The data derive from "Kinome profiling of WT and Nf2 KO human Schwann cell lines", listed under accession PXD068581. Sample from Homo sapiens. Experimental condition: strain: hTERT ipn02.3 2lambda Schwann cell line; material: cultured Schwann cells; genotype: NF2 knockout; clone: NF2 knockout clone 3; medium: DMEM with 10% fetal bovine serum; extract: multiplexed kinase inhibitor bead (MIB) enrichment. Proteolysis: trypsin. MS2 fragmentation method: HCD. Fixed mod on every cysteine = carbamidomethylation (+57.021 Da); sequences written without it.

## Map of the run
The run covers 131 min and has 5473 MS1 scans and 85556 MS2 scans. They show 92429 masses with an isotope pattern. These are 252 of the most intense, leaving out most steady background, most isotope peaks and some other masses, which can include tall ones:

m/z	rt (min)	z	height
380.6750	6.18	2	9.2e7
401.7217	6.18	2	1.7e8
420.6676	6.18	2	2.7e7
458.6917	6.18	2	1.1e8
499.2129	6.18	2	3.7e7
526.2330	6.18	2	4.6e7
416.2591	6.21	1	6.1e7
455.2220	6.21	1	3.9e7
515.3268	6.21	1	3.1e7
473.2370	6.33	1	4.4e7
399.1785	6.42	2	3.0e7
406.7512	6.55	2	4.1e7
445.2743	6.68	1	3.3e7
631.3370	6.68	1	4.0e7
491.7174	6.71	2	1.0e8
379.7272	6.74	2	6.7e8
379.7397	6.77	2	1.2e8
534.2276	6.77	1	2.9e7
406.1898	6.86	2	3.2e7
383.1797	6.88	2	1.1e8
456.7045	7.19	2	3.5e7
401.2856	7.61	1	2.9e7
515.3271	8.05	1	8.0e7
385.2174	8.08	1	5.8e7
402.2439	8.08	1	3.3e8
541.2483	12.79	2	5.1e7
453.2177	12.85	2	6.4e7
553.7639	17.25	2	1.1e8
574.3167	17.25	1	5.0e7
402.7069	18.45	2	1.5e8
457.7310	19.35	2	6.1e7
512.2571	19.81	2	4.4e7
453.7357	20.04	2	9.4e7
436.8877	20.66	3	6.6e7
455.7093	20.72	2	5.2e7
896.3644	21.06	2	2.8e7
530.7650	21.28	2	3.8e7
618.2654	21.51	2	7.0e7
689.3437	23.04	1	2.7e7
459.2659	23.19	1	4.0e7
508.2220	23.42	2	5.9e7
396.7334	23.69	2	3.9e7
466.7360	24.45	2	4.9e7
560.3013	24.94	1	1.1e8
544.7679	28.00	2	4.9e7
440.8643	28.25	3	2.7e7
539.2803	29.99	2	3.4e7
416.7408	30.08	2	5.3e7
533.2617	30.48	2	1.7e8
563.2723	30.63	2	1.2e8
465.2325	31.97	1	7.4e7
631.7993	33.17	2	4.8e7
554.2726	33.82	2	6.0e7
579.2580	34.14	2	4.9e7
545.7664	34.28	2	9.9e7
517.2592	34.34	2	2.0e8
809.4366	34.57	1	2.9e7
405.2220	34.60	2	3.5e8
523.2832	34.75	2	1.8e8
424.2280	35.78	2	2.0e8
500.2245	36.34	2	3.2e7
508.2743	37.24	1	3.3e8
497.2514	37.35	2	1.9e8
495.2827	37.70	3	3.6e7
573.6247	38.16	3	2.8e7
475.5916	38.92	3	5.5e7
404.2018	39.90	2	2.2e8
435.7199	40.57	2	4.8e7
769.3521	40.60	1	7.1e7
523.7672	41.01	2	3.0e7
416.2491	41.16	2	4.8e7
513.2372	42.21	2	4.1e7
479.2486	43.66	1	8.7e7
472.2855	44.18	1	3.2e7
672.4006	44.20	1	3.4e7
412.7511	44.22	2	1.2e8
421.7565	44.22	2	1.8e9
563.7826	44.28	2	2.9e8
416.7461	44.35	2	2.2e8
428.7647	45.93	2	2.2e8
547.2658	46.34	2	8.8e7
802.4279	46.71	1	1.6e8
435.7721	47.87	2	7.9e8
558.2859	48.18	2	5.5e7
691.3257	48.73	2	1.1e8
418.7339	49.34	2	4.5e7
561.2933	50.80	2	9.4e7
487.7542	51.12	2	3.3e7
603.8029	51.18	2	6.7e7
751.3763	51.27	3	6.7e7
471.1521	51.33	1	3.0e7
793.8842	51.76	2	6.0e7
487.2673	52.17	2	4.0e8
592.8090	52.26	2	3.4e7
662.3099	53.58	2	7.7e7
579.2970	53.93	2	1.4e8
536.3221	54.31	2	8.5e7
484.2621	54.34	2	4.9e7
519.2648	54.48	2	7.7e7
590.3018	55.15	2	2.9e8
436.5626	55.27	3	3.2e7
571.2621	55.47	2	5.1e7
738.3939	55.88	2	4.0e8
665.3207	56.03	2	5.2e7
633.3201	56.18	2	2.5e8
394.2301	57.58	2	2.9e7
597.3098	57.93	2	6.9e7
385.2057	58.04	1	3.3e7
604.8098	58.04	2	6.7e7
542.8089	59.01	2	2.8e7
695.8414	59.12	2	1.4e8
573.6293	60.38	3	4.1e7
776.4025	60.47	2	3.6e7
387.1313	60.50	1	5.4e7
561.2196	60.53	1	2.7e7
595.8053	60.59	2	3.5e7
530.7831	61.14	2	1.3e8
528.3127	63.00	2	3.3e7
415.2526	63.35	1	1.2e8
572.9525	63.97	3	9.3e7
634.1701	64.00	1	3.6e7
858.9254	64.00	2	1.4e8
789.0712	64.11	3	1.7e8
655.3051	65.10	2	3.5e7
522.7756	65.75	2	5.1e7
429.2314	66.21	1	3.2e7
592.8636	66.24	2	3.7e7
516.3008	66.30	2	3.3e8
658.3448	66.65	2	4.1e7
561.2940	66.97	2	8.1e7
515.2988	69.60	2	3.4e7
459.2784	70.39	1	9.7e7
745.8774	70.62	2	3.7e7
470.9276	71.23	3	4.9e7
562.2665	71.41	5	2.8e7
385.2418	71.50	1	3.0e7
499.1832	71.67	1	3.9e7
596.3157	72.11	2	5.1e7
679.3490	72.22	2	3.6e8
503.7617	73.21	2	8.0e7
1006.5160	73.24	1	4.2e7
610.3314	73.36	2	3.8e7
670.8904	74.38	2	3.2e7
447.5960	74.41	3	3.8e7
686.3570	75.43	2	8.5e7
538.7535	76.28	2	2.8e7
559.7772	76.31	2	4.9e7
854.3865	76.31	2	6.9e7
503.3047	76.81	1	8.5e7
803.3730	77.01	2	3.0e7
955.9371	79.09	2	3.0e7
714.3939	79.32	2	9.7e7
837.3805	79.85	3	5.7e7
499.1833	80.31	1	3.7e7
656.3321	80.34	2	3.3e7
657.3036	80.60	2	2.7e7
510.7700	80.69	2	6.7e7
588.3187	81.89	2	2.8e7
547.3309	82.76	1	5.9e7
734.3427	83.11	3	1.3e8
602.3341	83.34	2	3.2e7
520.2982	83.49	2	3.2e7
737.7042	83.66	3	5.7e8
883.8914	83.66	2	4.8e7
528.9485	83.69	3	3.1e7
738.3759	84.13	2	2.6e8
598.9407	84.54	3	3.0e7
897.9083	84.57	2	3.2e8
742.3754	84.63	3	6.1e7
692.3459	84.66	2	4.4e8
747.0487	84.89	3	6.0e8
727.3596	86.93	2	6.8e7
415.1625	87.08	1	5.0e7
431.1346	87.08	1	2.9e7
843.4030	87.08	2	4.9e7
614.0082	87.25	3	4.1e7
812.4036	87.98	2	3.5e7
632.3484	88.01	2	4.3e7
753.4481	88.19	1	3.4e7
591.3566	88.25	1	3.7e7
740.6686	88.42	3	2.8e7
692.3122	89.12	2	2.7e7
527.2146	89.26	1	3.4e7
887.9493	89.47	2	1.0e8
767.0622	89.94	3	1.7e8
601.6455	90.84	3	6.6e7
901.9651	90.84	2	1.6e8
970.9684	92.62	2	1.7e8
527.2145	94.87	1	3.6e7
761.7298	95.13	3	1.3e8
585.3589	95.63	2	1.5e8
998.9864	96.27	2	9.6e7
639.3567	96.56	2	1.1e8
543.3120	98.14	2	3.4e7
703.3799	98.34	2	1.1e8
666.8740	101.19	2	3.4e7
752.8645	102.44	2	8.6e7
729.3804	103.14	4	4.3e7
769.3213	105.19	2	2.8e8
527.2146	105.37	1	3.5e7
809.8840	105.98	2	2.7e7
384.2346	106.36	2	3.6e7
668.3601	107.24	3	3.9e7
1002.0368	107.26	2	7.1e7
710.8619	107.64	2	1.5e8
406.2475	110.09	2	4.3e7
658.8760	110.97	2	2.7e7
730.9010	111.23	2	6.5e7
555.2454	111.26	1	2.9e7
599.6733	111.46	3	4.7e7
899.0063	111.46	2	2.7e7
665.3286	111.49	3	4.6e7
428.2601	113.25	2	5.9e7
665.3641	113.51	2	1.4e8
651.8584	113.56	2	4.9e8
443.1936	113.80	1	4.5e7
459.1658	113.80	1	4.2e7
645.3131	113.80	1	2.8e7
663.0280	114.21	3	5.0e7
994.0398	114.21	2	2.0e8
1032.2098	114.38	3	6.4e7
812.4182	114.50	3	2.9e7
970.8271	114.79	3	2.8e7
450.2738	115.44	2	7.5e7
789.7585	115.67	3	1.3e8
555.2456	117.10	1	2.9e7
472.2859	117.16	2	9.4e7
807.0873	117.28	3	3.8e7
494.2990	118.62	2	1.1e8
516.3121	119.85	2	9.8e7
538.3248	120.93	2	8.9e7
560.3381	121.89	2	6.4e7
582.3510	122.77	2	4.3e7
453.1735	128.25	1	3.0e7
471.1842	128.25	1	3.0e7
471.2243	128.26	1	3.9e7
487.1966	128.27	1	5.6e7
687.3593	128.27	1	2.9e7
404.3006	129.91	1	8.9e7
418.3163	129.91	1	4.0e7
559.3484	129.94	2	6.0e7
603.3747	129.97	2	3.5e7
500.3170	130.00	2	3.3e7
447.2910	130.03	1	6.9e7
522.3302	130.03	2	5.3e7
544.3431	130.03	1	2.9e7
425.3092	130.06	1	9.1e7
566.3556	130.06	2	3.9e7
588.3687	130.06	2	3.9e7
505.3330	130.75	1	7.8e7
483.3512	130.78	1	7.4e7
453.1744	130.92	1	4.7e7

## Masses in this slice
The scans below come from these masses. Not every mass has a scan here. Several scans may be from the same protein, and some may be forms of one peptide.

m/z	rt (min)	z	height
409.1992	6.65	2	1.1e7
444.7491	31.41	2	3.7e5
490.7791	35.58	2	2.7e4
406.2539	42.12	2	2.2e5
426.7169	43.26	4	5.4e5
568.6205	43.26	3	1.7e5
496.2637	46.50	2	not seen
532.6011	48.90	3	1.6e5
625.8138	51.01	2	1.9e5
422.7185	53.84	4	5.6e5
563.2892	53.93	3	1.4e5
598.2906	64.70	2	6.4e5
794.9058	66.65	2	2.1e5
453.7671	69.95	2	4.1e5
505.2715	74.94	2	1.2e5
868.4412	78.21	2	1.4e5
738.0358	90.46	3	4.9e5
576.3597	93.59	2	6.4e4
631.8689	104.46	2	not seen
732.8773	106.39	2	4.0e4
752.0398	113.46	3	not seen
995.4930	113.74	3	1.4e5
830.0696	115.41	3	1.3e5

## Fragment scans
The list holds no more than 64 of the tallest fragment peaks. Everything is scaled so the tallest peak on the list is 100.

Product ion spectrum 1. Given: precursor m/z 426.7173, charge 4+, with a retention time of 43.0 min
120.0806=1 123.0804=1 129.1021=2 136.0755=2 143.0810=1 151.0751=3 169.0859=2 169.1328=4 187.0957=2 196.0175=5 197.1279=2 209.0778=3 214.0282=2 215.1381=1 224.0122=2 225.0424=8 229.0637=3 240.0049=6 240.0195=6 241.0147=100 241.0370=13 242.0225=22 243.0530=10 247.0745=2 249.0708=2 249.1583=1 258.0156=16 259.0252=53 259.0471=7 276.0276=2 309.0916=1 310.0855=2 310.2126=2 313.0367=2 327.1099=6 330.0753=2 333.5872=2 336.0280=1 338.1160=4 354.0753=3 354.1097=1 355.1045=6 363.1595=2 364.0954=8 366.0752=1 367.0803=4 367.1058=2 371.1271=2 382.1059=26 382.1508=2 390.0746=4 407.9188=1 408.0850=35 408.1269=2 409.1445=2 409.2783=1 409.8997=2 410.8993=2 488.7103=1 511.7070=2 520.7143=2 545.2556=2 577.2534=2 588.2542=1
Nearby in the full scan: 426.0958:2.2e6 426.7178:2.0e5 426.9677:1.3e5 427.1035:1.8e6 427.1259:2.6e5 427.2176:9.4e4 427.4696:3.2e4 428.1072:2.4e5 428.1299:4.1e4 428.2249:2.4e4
Top candidate: AAPVLVIEADHHM(+15.99)ER (0.50)
Assigned peaks: 588.2542 -> y4, 363.1595 -> y5++ +H, 520.7143 -> y8++ +EAD, 577.2534 -> y9++ +I, 143.0810 -> b2 +AA, 488.7103 -> y8-CH4SO++, 511.7070 -> y8-H2O++, 545.2556 -> y9-CH4SO++

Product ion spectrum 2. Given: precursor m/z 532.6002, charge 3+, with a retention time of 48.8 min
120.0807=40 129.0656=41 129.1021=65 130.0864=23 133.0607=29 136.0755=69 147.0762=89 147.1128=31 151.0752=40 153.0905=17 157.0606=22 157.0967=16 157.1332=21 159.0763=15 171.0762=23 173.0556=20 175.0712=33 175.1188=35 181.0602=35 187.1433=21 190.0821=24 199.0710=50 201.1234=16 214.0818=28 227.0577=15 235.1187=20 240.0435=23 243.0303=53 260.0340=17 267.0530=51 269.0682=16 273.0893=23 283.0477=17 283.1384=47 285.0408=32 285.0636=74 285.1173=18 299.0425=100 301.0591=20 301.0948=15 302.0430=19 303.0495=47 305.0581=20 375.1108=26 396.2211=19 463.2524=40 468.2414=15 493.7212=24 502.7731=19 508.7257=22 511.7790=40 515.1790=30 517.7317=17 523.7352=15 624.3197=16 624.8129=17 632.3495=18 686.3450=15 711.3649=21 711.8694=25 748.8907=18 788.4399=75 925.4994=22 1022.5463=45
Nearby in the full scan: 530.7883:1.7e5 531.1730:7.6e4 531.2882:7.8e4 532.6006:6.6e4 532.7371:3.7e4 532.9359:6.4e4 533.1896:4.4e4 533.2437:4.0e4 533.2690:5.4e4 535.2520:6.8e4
Top candidate: SSGVENPHGVWAVTR (0.90)
Assigned peaks: 175.1188 -> y1 +R, 632.3495 -> y5, 788.4399 -> y7 +GV, 925.4994 -> y8 +H, 463.2524 -> y8++, 1022.5463 -> y9 +P, 511.7790 -> y9++, 711.3649 -> y13++, 175.0712 -> b2 +SS, 502.7731 -> y9-H2O++, 624.3197 -> y11-H2O++, 624.8129 -> y11-NH3++, 157.0606 -> b2-H2O, 214.0818 -> b3-H2O, 147.0762 -> a2, 711.8694 -> y13++ isotope

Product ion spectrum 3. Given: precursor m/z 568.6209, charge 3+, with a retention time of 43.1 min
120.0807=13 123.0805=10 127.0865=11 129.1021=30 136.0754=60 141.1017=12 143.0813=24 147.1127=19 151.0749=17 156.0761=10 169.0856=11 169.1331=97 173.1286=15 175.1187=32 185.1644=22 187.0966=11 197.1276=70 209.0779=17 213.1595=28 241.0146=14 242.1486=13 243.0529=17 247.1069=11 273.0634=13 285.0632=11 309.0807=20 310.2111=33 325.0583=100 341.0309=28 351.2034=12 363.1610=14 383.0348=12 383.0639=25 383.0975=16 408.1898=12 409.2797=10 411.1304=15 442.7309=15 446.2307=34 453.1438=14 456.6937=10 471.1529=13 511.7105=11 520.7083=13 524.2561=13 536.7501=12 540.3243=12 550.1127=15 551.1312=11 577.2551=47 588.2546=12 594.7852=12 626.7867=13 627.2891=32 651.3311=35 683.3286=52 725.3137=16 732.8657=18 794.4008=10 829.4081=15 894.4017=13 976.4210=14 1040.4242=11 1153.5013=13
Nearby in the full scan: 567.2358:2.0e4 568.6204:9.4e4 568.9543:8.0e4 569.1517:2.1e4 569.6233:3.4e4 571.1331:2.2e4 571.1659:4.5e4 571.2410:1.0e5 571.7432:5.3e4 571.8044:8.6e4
Top candidate: AAPVLVIEADHHM(+15.99)ER (0.99)
Assigned peaks: 175.1187 -> y1 +R, 588.2546 -> y4 +HM(+15.99)E, 725.3137 -> y5 +H, 363.1610 -> y5++, 1040.4242 -> y8 +EAD, 520.7083 -> y8++, 1153.5013 -> y9 +I, 577.2551 -> y9++, 626.7867 -> y10++ +V, 683.3286 -> y11++ +L, 732.8657 -> y12++ +V, 143.0813 -> b2 +AA, 524.2561 -> y4-CH4SO, 976.4210 -> y8-CH4SO, 511.7105 -> y8-H2O++, 651.3311 -> y11-CH4SO++, 310.2111 -> int. PVL, 409.2797 -> int. PVLV

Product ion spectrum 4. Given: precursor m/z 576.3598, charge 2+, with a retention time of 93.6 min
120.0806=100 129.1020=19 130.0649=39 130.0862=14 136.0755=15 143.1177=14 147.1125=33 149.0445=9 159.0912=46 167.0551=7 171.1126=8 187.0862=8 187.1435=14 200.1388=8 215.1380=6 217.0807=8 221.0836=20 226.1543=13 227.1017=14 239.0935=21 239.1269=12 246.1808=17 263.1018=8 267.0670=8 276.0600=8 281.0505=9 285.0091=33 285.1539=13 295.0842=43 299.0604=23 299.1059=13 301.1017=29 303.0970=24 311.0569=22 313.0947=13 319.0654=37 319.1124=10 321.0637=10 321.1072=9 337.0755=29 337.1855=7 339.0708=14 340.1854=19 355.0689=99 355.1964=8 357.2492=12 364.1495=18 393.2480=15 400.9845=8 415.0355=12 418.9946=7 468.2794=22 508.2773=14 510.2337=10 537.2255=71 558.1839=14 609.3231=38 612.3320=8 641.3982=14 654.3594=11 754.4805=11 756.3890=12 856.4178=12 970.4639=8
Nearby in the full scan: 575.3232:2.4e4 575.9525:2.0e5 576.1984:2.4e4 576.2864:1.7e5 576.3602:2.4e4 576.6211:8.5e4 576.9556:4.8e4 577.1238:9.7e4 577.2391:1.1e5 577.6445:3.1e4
Top candidate: AVNLLGNLPLK (0.85)
Assigned peaks: 147.1125 -> y1 +K, 357.2492 -> y3 +PL, 641.3982 -> y6 +GNL, 754.4805 -> y7 +L, 171.1126 -> b2 +AV, 285.1539 -> b3 +N, 129.1020 -> y1-H2O, 130.0862 -> y1-NH3, 143.1177 -> a2

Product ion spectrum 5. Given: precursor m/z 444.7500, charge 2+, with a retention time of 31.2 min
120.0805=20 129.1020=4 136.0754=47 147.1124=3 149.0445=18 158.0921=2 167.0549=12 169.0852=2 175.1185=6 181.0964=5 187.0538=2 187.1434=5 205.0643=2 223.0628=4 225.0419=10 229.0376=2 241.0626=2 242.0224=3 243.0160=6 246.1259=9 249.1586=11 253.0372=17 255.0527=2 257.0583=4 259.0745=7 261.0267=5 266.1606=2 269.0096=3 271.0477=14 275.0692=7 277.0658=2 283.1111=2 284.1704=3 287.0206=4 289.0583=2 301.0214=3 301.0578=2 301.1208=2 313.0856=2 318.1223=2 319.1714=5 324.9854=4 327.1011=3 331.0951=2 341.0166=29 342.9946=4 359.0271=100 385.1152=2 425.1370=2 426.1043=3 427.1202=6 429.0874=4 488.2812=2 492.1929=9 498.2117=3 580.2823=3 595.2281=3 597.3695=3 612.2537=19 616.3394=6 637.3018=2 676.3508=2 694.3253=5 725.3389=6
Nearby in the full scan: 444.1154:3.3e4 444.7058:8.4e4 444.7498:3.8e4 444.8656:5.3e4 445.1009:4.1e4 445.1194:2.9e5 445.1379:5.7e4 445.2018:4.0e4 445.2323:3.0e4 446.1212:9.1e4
Top candidate: no confident match

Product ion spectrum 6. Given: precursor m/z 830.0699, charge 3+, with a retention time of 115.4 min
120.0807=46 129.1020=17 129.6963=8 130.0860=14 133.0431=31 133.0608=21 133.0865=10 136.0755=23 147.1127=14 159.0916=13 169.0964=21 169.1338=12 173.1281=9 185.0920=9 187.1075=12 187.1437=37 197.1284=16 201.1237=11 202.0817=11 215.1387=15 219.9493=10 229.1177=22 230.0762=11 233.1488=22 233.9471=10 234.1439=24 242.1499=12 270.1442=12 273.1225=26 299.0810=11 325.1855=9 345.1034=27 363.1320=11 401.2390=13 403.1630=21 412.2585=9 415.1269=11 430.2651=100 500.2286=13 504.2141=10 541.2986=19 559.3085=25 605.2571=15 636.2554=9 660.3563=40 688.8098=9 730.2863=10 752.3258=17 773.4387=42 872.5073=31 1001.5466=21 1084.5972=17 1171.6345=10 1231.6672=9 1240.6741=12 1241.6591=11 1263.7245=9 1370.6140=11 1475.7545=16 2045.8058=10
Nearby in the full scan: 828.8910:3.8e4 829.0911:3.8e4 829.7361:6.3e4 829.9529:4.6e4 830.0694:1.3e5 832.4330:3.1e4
Top candidate: TTCLEFFSNATDVEVLTEPVSK at M+1 (0.98)
Assigned peaks: 147.1127 -> y1 +K, 234.1439 -> y2 +S, 430.2651 -> y4 +PV, 559.3085 -> y5 +E, 660.3563 -> y6 +T, 773.4387 -> y7 +L, 872.5073 -> y8 +V, 1001.5466 -> y9 +E, 363.1320 -> b3 +TTC, 605.2571 -> b5 +LE, 752.3258 -> b6 +F, 129.1020 -> y1-H2O, 130.0860 -> y1-NH3, 412.2585 -> y4-H2O, 541.2986 -> y5-H2O, 185.0920 -> b2-H2O, 169.0964 -> int. VS-H2O, 169.1338 -> int. PV-CO, 187.1075 -> int. VS, 187.1437 -> int. LT-CO, 197.1284 -> int. PV, 201.1237 -> int. VE-CO, 202.0817 -> int. SN, 215.1387 -> int. LT, 229.1177 -> int. VE, 403.1630 -> int. CLE, 504.2141 -> int. TCLE, 120.0807 -> F immonium, 133.0431 -> C(cam) immonium

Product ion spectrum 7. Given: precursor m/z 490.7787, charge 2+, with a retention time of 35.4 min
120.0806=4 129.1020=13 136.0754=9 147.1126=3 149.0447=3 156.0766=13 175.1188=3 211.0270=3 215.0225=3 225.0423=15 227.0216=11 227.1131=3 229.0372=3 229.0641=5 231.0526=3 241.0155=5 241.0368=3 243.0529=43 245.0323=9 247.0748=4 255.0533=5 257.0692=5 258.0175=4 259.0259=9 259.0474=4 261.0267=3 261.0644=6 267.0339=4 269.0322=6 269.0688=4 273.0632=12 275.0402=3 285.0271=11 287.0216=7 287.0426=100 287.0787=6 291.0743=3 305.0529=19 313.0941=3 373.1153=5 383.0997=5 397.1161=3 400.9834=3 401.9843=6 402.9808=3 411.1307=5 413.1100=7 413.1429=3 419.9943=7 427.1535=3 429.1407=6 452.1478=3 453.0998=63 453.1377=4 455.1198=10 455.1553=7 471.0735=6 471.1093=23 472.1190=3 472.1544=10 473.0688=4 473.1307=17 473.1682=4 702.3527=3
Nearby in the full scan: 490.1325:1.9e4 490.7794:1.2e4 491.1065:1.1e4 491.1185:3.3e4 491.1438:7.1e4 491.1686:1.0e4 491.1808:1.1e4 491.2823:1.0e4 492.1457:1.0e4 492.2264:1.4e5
Top candidate: unidentified

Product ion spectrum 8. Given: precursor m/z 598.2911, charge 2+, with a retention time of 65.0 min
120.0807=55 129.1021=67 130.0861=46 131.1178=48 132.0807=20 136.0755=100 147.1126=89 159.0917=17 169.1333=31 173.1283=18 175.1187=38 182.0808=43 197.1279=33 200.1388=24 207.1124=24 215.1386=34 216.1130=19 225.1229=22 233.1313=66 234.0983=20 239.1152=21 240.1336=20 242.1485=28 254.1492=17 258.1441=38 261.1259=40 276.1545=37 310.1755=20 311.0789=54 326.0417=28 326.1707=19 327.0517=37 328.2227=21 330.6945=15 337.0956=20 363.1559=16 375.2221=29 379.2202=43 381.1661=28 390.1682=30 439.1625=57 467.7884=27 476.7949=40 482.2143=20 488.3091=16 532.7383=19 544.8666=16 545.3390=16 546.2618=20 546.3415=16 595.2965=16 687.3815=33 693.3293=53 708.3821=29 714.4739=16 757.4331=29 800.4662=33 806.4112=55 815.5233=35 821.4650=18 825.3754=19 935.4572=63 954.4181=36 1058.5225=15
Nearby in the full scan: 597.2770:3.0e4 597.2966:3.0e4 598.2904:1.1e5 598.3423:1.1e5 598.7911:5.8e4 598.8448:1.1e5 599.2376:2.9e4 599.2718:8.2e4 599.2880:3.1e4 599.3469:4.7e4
Top candidate: M(+15.99)LELFEQNR (0.99)
Assigned peaks: 175.1187 -> y1 +R, 546.2618 -> y4 +EQN, 693.3293 -> y5 +F, 806.4112 -> y6 +L, 935.4572 -> y7 +E, 261.1259 -> b2 +M(+15.99)L, 390.1682 -> b3 +E, 197.1279 -> b2-CH4SO, 326.1707 -> b3-CH4SO, 233.1313 -> a2, 120.0807 -> F immonium

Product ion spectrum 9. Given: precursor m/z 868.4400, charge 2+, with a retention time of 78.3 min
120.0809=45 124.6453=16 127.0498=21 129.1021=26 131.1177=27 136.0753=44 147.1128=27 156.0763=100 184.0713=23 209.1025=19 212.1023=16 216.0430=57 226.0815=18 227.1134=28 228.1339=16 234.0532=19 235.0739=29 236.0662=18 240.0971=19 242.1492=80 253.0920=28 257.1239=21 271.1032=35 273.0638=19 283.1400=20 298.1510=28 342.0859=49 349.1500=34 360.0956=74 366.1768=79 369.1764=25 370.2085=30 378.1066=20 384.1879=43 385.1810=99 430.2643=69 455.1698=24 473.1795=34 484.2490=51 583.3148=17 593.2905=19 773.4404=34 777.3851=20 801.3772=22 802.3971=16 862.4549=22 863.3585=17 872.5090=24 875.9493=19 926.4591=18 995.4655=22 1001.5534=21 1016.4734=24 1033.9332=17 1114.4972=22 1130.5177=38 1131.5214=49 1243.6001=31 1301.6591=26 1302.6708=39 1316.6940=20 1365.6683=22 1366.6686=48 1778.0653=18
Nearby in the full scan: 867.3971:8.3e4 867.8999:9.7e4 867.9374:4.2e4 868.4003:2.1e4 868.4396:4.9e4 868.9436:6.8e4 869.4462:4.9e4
Top candidate: FSNATDVEVLTEPVSK (0.90)
Assigned peaks: 147.1128 -> y1 +K, 430.2643 -> y4 +PVS, 773.4404 -> y7 +LTE, 872.5090 -> y8 +V, 1001.5534 -> y9 +E, 1316.6940 -> y12 +TDV, 349.1500 -> b3 +FSN, 129.1021 -> y1-H2O, 120.0809 -> F immonium

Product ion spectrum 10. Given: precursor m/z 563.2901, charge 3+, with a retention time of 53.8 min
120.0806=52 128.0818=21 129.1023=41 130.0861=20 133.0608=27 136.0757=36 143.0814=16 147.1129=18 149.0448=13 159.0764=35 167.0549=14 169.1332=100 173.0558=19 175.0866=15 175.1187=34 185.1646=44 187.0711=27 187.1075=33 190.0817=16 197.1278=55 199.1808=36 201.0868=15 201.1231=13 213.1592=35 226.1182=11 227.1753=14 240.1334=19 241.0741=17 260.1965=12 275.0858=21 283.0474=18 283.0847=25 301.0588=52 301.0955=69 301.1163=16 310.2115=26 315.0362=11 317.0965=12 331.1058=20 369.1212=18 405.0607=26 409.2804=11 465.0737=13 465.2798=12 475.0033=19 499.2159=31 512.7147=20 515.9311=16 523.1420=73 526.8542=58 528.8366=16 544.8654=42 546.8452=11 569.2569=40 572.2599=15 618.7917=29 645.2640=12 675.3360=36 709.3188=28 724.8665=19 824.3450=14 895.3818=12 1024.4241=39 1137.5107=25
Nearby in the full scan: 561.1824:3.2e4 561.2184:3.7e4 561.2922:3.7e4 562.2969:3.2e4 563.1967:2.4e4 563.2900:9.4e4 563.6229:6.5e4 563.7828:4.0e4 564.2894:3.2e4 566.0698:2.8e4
Compared with scan 3, the neutral mass is about 15.99 Da lighter. Recurring here: scan 3's b2 and y1. Shifted by that mass, divided by the ion's charge: scan 3's y4 to 572.2599, y5 to 709.3188, y8 to 1024.4241, y8++ to 512.7147, y9 to 1137.5107.
Top candidate: AAPVLVIEADHHMER (0.99)
Assigned peaks: 175.1187 -> y1 +R, 572.2599 -> y4 +HME, 709.3188 -> y5 +H, 824.3450 -> y6 +D, 895.3818 -> y7 +A, 1024.4241 -> y8 +E, 512.7147 -> y8++, 1137.5107 -> y9 +I, 569.2569 -> y9++, 618.7917 -> y10++ +V, 675.3360 -> y11++ +L, 724.8665 -> y12++ +V, 515.9311 -> y13+++ +P, 143.0814 -> b2 +AA, 240.1334 -> b3 +P, 310.2115 -> int. PVL, 409.2804 -> int. PVLV

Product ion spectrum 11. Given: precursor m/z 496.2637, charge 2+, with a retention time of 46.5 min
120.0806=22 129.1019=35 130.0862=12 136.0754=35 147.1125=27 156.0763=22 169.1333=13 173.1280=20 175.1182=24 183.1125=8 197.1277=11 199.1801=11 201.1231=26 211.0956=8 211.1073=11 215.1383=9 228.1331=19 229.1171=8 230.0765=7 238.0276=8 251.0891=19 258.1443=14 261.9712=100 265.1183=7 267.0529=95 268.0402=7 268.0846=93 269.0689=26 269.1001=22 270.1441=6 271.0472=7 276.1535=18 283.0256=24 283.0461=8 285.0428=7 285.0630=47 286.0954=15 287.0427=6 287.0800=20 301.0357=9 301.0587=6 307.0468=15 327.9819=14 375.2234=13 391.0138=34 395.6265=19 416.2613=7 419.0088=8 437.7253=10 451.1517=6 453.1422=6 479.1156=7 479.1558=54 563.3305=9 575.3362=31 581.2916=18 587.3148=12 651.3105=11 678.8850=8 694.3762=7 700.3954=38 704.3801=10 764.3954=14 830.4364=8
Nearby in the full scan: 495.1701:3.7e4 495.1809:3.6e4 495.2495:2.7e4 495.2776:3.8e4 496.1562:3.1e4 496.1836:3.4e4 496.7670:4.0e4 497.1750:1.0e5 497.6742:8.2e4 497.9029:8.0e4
Top candidate: VQLTM(+15.99)LDR (0.45) or KAGCSIVEK (0.20)
More than one sequence is compatible with the scan.
Assigned peaks, taking the likeliest candidate: 175.1182 -> y1 +R, 651.3105 -> y5, 764.3954 -> y6 +L, 228.1331 -> b2 +VQ, 587.3148 -> y5-CH4SO, 700.3954 -> y6-CH4SO, 437.7253 -> y7-H2O++, 211.1073 -> b2-NH3

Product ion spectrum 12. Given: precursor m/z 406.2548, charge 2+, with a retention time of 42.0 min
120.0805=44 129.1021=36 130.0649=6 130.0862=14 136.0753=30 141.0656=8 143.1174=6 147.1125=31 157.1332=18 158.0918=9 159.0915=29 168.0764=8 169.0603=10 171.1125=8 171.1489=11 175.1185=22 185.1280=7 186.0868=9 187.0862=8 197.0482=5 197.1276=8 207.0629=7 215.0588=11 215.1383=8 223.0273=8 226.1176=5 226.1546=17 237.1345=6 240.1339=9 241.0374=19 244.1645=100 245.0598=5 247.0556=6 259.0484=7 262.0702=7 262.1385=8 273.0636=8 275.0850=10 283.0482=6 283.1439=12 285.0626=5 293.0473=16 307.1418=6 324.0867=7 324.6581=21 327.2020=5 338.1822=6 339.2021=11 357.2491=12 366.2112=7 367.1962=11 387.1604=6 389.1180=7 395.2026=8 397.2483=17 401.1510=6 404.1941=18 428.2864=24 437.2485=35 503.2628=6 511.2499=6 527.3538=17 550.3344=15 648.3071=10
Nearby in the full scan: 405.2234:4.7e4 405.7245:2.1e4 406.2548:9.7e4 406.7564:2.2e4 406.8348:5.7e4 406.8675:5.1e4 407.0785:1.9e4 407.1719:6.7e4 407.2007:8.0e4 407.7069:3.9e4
Top candidate: QGVVALPK (0.99)
Assigned peaks: 147.1125 -> y1 +K, 244.1645 -> y2 +P, 357.2491 -> y3 +L, 428.2864 -> y4 +A, 527.3538 -> y5 +V, 186.0868 -> b2 +QG, 129.1021 -> y1-H2O, 130.0862 -> y1-NH3, 226.1546 -> y2-H2O, 168.0764 -> b2-H2O, 169.0603 -> b2-NH3, 366.2112 -> b4-H2O, 367.1962 -> b4-NH3, 437.2485 -> b5-H2O, 550.3344 -> b6-H2O, 158.0918 -> a2, 397.2483 -> precursor-H2O++, 327.2020 -> int. GVVA

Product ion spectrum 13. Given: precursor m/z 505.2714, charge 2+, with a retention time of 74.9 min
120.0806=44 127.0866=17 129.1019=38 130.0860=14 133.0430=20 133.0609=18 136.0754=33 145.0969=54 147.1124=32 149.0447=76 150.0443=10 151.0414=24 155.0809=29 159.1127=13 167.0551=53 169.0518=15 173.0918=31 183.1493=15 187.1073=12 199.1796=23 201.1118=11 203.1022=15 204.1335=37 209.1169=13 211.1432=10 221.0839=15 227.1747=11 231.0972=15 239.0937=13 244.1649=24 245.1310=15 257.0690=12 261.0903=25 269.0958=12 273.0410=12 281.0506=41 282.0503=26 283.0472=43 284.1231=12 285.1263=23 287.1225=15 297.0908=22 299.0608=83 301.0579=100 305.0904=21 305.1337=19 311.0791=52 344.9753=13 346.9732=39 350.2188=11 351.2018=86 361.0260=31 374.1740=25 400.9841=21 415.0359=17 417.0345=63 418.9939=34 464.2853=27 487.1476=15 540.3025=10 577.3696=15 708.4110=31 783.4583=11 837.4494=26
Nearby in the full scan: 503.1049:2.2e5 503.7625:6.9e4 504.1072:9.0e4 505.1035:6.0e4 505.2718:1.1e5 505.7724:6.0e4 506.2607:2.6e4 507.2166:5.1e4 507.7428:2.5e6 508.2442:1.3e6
Top candidate: ATEMLIFGK (0.99)
Assigned peaks: 147.1124 -> y1 +K, 204.1335 -> y2 +G, 351.2018 -> y3 +F, 464.2853 -> y4 +I, 577.3696 -> y5 +L, 708.4110 -> y6 +M, 837.4494 -> y7 +E, 173.0918 -> b2 +AT, 129.1019 -> y1-H2O, 130.0860 -> y1-NH3, 187.1073 -> y2-NH3, 155.0809 -> b2-H2O, 284.1231 -> b3-H2O, 145.0969 -> a2, 374.1740 -> int. EML, 120.0806 -> F immonium

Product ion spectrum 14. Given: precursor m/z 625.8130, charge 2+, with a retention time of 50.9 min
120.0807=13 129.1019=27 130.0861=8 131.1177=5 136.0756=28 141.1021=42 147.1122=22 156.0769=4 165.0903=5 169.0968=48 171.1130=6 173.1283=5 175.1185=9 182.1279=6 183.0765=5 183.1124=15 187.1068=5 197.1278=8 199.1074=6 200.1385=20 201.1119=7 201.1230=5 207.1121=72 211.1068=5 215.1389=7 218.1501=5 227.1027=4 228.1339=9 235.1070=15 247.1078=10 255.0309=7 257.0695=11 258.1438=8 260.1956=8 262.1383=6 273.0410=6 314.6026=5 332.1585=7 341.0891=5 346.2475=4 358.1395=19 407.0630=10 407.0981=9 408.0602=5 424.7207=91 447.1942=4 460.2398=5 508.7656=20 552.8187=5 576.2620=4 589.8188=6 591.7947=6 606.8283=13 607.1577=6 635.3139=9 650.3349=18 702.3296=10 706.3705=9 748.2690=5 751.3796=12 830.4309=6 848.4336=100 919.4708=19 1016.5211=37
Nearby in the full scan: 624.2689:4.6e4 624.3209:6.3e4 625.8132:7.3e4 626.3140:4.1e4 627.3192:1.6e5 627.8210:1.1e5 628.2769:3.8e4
Top candidate: SFPAPTSSSELK (0.99)
Assigned peaks: 147.1122 -> y1 +K, 260.1956 -> y2 +L, 650.3349 -> y6, 751.3796 -> y7 +T, 848.4336 -> y8 +P, 424.7207 -> y8++, 919.4708 -> y9 +A, 460.2398 -> y9++, 1016.5211 -> y10 +P, 508.7656 -> y10++, 235.1070 -> b2 +SF, 332.1585 -> b3 +P, 129.1019 -> y1-H2O, 130.0861 -> y1-NH3, 830.4309 -> y8-H2O, 207.1121 -> a2, 141.1021 -> int. PA-CO, 169.0968 -> int. PA, 171.1130 -> int. PT-CO, 199.1074 -> int. PT, 120.0807 -> F immonium

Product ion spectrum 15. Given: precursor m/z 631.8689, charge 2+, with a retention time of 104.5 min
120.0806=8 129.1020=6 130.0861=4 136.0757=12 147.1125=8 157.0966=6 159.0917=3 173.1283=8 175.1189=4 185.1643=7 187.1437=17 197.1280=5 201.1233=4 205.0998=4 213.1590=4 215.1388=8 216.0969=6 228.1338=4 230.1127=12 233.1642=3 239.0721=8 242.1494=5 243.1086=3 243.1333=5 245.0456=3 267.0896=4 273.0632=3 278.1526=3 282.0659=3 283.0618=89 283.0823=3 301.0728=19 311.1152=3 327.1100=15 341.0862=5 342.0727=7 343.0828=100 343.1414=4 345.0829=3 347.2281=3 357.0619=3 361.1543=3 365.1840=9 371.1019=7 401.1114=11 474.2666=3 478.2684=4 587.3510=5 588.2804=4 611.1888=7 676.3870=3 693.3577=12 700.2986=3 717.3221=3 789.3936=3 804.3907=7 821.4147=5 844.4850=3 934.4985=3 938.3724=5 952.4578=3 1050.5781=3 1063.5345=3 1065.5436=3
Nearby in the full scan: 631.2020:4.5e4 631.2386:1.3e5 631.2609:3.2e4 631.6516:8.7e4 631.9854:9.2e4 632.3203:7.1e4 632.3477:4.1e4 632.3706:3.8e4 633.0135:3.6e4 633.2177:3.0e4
Top candidate: VLFNITLDSIK (0.90)
Assigned peaks: 147.1125 -> y1 +K, 347.2281 -> y3 +SI, 676.3870 -> y6 +TLD, 1050.5781 -> y9 +FNI, 213.1590 -> b2 +VL, 474.2666 -> b4 +FN, 587.3510 -> b5 +I, 129.1020 -> y1-H2O, 130.0861 -> y1-NH3, 185.1643 -> a2, 120.0806 -> F immonium
Likely also present: TMQNLEIELQSQLSMK (3+, m/z 631.65): 278.1526 -> y2, 361.1543 -> b3, 365.1840 -> y3, 478.2684 -> y4, 588.2804 -> b5, 693.3577 -> y6, 717.3221 -> b6, 821.4147 -> y7, 934.4985 -> y8, 1063.5345 -> y9

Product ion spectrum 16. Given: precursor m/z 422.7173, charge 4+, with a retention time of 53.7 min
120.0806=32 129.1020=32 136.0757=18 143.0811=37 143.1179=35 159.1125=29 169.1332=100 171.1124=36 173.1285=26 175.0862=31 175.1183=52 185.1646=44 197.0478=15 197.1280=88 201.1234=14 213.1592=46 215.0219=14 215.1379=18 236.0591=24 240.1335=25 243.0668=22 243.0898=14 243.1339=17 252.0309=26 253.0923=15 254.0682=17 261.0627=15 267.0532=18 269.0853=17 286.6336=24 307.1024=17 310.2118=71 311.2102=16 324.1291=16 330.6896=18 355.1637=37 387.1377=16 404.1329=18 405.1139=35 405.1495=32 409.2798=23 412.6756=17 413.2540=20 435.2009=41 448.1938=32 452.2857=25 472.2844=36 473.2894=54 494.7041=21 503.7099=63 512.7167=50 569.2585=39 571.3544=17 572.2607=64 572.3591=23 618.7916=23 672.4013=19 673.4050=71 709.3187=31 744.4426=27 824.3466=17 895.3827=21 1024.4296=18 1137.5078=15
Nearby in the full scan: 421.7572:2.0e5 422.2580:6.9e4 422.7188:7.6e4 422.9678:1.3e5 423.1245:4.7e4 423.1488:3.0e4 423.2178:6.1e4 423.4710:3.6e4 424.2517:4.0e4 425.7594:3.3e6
Same neutral mass as scan 10, in a different charge state and at about the same time. Recurring here: that scan's y5, y6, y7, y8, y8++, y9, y9++ and y10++.
Top candidate: AAPVLVIEADHHMER (0.99)
Assigned peaks: 175.1183 -> y1 +R, 435.2009 -> y3 +ME, 572.2607 -> y4 +H, 286.6336 -> y4++, 709.3187 -> y5 +H, 355.1637 -> y5++, 824.3466 -> y6 +D, 412.6756 -> y6++, 895.3827 -> y7 +A, 448.1938 -> y7++, 1024.4296 -> y8 +E, 512.7167 -> y8++, 1137.5078 -> y9 +I, 569.2585 -> y9++, 618.7916 -> y10++ +V, 143.0811 -> b2 +AA, 240.1335 -> b3 +P, 452.2857 -> b5 +VL, 503.7099 -> y8-H2O++, 310.2118 -> int. PVL, 324.1291 -> int. ADH, 409.2798 -> int. PVLV

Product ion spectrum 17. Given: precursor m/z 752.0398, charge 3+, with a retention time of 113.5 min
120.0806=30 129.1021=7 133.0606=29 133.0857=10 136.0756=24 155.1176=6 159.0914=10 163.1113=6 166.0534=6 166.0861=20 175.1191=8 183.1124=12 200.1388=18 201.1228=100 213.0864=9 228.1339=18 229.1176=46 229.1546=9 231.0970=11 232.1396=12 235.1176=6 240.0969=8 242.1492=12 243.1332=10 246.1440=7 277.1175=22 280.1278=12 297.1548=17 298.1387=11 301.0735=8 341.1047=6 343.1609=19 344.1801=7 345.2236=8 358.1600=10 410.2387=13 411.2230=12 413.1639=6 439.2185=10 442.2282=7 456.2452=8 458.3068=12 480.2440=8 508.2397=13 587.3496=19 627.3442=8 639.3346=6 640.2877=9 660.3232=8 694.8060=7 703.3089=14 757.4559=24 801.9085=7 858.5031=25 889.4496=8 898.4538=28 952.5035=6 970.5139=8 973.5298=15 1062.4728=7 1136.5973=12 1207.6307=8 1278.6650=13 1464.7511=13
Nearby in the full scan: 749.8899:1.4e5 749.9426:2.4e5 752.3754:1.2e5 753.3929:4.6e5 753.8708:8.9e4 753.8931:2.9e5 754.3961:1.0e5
Top candidate: DLETPPHWAAYDTGLELLGR (0.99)
Assigned peaks: 175.1191 -> y1 +R, 232.1396 -> y2 +G, 345.2236 -> y3 +L, 458.3068 -> y4 +L, 587.3496 -> y5 +E, 757.4559 -> y7 +GL, 858.5031 -> y8 +T, 973.5298 -> y9 +D, 1136.5973 -> y10 +Y, 1207.6307 -> y11 +A, 1278.6650 -> y12 +A, 1464.7511 -> y13 +W, 898.4538 -> y16++ +PPH, 229.1176 -> b2 +DL, 358.1600 -> b3 +E, 889.4496 -> y16-H2O++, 201.1228 -> a2, 213.0864 -> int. ET-H2O, 231.0970 -> int. ET, 235.1176 -> int. PH, 243.1332 -> int. LE, 344.1801 -> int. LET, 660.3232 -> int. PPHWAA, 136.0756 -> Y immonium, 159.0914 -> W immonium

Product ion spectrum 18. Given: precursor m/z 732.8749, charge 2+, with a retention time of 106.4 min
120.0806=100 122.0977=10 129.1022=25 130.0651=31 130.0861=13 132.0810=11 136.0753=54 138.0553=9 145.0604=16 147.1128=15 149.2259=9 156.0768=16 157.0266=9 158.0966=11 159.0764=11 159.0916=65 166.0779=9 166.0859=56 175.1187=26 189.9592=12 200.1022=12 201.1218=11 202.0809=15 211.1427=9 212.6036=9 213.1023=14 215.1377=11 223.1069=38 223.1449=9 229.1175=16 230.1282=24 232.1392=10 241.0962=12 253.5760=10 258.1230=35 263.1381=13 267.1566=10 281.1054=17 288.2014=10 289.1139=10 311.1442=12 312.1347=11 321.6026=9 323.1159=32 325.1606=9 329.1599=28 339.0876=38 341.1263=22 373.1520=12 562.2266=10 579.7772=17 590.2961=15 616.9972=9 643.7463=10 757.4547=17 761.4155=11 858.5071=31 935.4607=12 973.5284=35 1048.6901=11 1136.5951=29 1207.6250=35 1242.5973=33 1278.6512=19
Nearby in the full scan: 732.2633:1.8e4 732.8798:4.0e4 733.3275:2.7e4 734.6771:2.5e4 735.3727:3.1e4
Compared with scan 17, this peptide measures about 789.36 Da lighter. Recurring here: scan 17's y1, y2, y7, y8, y9, y10, y11 and y12.
Top candidate: WAAYDTGLELLGR (0.99)
Assigned peaks: 175.1187 -> y1 +R, 232.1392 -> y2 +G, 757.4547 -> y7, 858.5071 -> y8 +T, 973.5284 -> y9 +D, 1136.5951 -> y10 +Y, 1207.6250 -> y11 +A, 1278.6512 -> y12 +A, 258.1230 -> b2 +WA, 329.1599 -> b3 +A, 230.1282 -> a2, 136.0753 -> Y immonium, 159.0916 -> W immonium

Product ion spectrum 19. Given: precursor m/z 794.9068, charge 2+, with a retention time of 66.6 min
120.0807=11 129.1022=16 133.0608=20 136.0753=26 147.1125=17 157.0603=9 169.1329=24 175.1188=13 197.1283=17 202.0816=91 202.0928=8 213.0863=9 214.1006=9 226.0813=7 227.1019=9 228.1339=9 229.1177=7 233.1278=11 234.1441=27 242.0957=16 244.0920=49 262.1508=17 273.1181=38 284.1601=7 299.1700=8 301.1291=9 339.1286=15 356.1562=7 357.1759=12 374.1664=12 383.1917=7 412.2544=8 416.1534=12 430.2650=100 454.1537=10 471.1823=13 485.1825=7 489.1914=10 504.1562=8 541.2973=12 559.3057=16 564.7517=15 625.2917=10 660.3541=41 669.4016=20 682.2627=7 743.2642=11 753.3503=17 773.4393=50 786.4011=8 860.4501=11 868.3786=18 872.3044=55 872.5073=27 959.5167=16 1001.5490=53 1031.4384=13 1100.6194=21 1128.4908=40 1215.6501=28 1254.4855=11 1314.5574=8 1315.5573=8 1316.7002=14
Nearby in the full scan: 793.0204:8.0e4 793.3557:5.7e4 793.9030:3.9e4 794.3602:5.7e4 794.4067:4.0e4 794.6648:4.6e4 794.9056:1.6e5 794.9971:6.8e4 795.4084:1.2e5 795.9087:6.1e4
Against scan 9, this peptide measures about 147.07 Da lighter. Recurring here: scan 9's y1, y4, y7, y8, y9 and y12. Moved by the same mass: scan 9's b3 to 202.0816 (b2 here).
Top candidate: SNATDVEVLTEPVSK (0.99)
Assigned peaks: 147.1125 -> y1 +K, 234.1441 -> y2 +S, 430.2650 -> y4 +PV, 559.3057 -> y5 +E, 660.3541 -> y6 +T, 773.4393 -> y7 +L, 872.5073 -> y8 +V, 1001.5490 -> y9 +E, 1100.6194 -> y10 +V, 1215.6501 -> y11 +D, 1316.7002 -> y12 +T, 202.0816 -> b2 +SN, 273.1181 -> b3 +A, 374.1664 -> b4 +T, 489.1914 -> b5 +D, 129.1022 -> y1-H2O, 412.2544 -> y4-H2O, 541.2973 -> y5-H2O, 356.1562 -> b4-H2O, 471.1823 -> b5-H2O, 169.1329 -> int. PV-CO, 197.1283 -> int. PV, 227.1019 -> int. EP, 229.1177 -> int. VE, 284.1601 -> int. PVS

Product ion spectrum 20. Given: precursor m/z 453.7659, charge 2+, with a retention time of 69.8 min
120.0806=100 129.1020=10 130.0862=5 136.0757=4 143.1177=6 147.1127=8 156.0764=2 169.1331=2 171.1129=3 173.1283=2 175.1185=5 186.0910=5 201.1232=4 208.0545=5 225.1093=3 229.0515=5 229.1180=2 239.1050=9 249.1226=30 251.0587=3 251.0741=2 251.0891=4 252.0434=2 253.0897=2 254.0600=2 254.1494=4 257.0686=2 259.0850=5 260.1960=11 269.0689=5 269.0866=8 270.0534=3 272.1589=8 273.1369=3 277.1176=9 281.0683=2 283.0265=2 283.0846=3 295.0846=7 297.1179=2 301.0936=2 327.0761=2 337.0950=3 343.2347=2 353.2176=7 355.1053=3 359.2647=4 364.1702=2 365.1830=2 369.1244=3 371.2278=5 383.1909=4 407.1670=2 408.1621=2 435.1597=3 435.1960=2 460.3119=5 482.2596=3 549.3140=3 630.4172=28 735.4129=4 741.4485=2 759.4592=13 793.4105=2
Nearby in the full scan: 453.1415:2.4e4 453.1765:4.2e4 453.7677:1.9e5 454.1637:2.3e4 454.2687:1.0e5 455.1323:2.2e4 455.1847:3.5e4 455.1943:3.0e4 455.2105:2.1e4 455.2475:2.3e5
Top candidate: FEGLTVLK (0.99)
Assigned peaks: 147.1127 -> y1 +K, 260.1960 -> y2 +L, 359.2647 -> y3 +V, 460.3119 -> y4 +T, 630.4172 -> y6 +GL, 759.4592 -> y7 +E, 277.1176 -> b2 +FE, 129.1020 -> y1-H2O, 130.0862 -> y1-NH3, 741.4485 -> y7-H2O, 371.2278 -> y7-H2O++, 249.1226 -> a2, 143.1177 -> int. GL-CO, 171.1129 -> int. GL, 173.1283 -> int. TV-CO, 201.1232 -> int. TV, 254.1494 -> int. GLT-H2O, 272.1589 -> int. GLT, 120.0806 -> F immonium

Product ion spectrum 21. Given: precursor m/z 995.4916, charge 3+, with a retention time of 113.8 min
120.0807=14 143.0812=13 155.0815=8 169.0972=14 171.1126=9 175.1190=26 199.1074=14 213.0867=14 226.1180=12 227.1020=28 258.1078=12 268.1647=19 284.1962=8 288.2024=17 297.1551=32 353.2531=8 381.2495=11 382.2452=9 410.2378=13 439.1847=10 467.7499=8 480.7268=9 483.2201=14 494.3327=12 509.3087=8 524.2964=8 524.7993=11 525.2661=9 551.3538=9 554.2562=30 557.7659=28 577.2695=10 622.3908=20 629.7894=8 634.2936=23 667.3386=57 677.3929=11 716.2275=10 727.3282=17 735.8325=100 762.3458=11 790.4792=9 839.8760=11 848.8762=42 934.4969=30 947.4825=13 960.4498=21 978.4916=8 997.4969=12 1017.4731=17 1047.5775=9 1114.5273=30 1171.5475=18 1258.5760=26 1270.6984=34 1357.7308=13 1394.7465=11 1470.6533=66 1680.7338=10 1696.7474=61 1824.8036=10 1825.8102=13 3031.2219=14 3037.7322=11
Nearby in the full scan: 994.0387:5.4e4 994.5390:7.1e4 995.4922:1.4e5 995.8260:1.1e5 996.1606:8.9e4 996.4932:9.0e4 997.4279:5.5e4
Top candidate: AADPGAALPAVLLGAPEPDSGPGPTQGSWER (0.99)
Assigned peaks: 175.1190 -> y1 +R, 577.2695 -> y4 +SWE, 634.2936 -> y5 +G, 762.3458 -> y6 +Q, 960.4498 -> y8 +PT, 480.7268 -> y8++, 1017.4731 -> y9 +G, 1114.5273 -> y10 +P, 557.7659 -> y10++, 1171.5475 -> y11 +G, 1258.5760 -> y12 +S, 629.7894 -> y12++, 1470.6533 -> y14 +PD, 735.8325 -> y14++, 1696.7474 -> y16 +PE, 848.8762 -> y16++, 1824.8036 -> y18 +GA, 143.0812 -> b2 +AA, 258.1078 -> b3 +D, 483.2201 -> b6 +PGA, 554.2562 -> b7 +A, 667.3386 -> b8 +L, 934.4969 -> b11 +PAV, 1047.5775 -> b12 +L, 727.3282 -> y14-NH3++, 839.8760 -> y16-H2O++, 1270.6984 -> b15-H2O, 155.0815 -> int. PG, 169.0972 -> int. PA, 171.1126 -> int. AV, 199.1074 -> int. PT, 213.0867 -> int. DP, 226.1180 -> int. PGA, 227.1020 -> int. PE, 268.1647 -> int. PAV, 284.1962 -> int. AVL, 297.1551 -> int. PGAA, 381.2495 -> int. LPAV, 410.2378 -> int. PGAAL, 494.3327 -> int. PAVLL, 551.3538 -> int. PAVLLG, 1825.8102 -> y18 isotope

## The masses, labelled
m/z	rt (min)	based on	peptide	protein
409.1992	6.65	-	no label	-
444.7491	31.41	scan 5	no label	-
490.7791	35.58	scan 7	no label	-
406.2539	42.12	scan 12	QGVVALPK	DYM
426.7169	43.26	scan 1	AAPVLVIEADHHM(+15.99)ER (only a guess)	TK2, if the peptide is right
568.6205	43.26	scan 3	AAPVLVIEADHHM(+15.99)ER	TK2
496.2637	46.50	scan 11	VQLTM(+15.99)LDR (only a guess)	TK2, if the peptide is right
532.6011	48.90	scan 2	SSGVENPHGVWAVTR	P3H3
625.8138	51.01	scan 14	SFPAPTSSSELK	DYM
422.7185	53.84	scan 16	AAPVLVIEADHHMER	TK2
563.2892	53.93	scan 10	AAPVLVIEADHHMER	TK2
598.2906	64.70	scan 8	M(+15.99)LELFEQNR	TK2
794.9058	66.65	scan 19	SNATDVEVLTEPVSK	TK2
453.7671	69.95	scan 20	FEGLTVLK	P3H3
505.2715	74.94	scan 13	ATEMLIFGK	ECI2
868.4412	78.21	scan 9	FSNATDVEVLTEPVSK	TK2
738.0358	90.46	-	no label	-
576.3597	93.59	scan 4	AVNLLGNLPLK	RIC8A
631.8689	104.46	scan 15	VLFNITLDSIK	RIC8A
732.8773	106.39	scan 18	WAAYDTGLELLGR	P3H3
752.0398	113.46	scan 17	DLETPPHWAAYDTGLELLGR	P3H3
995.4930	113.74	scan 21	AADPGAALPAVLLGAPEPDSGPGPTQGSWER	P3H3
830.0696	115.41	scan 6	TTCLEFFSNATDVEVLTEPVSK at M+1	TK2

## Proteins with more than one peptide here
- Scans 2, 17, 18, 20 and 21: 5 peptides of Prolyl 3-hydroxylase 3 (P3H3, Q8IVL6). These scans cover residues 82-112, 210-229, 510-517 and 649-663 of its 736 residues.
- Scans 3, 6, 8, 9, 10, 16 and 19: 5 peptides of Thymidine kinase 2, mitochondrial (TK2, O00142). These scans cover residues 64-85 and 229-252 of its 265 residues. Scans 1 and 11 may belong here too.
- Scans 4 and 15: 2 peptides of Chaperone Ric-8A (RIC8A, Q9NPQ8). These scans cover residues 227-237 and 275-285 of its 531 residues.
- Scans 12 and 14: 2 peptides of Dymeclin (DYM, Q7RTS9). These scans cover residues 40-51 and 609-616 of its 669 residues.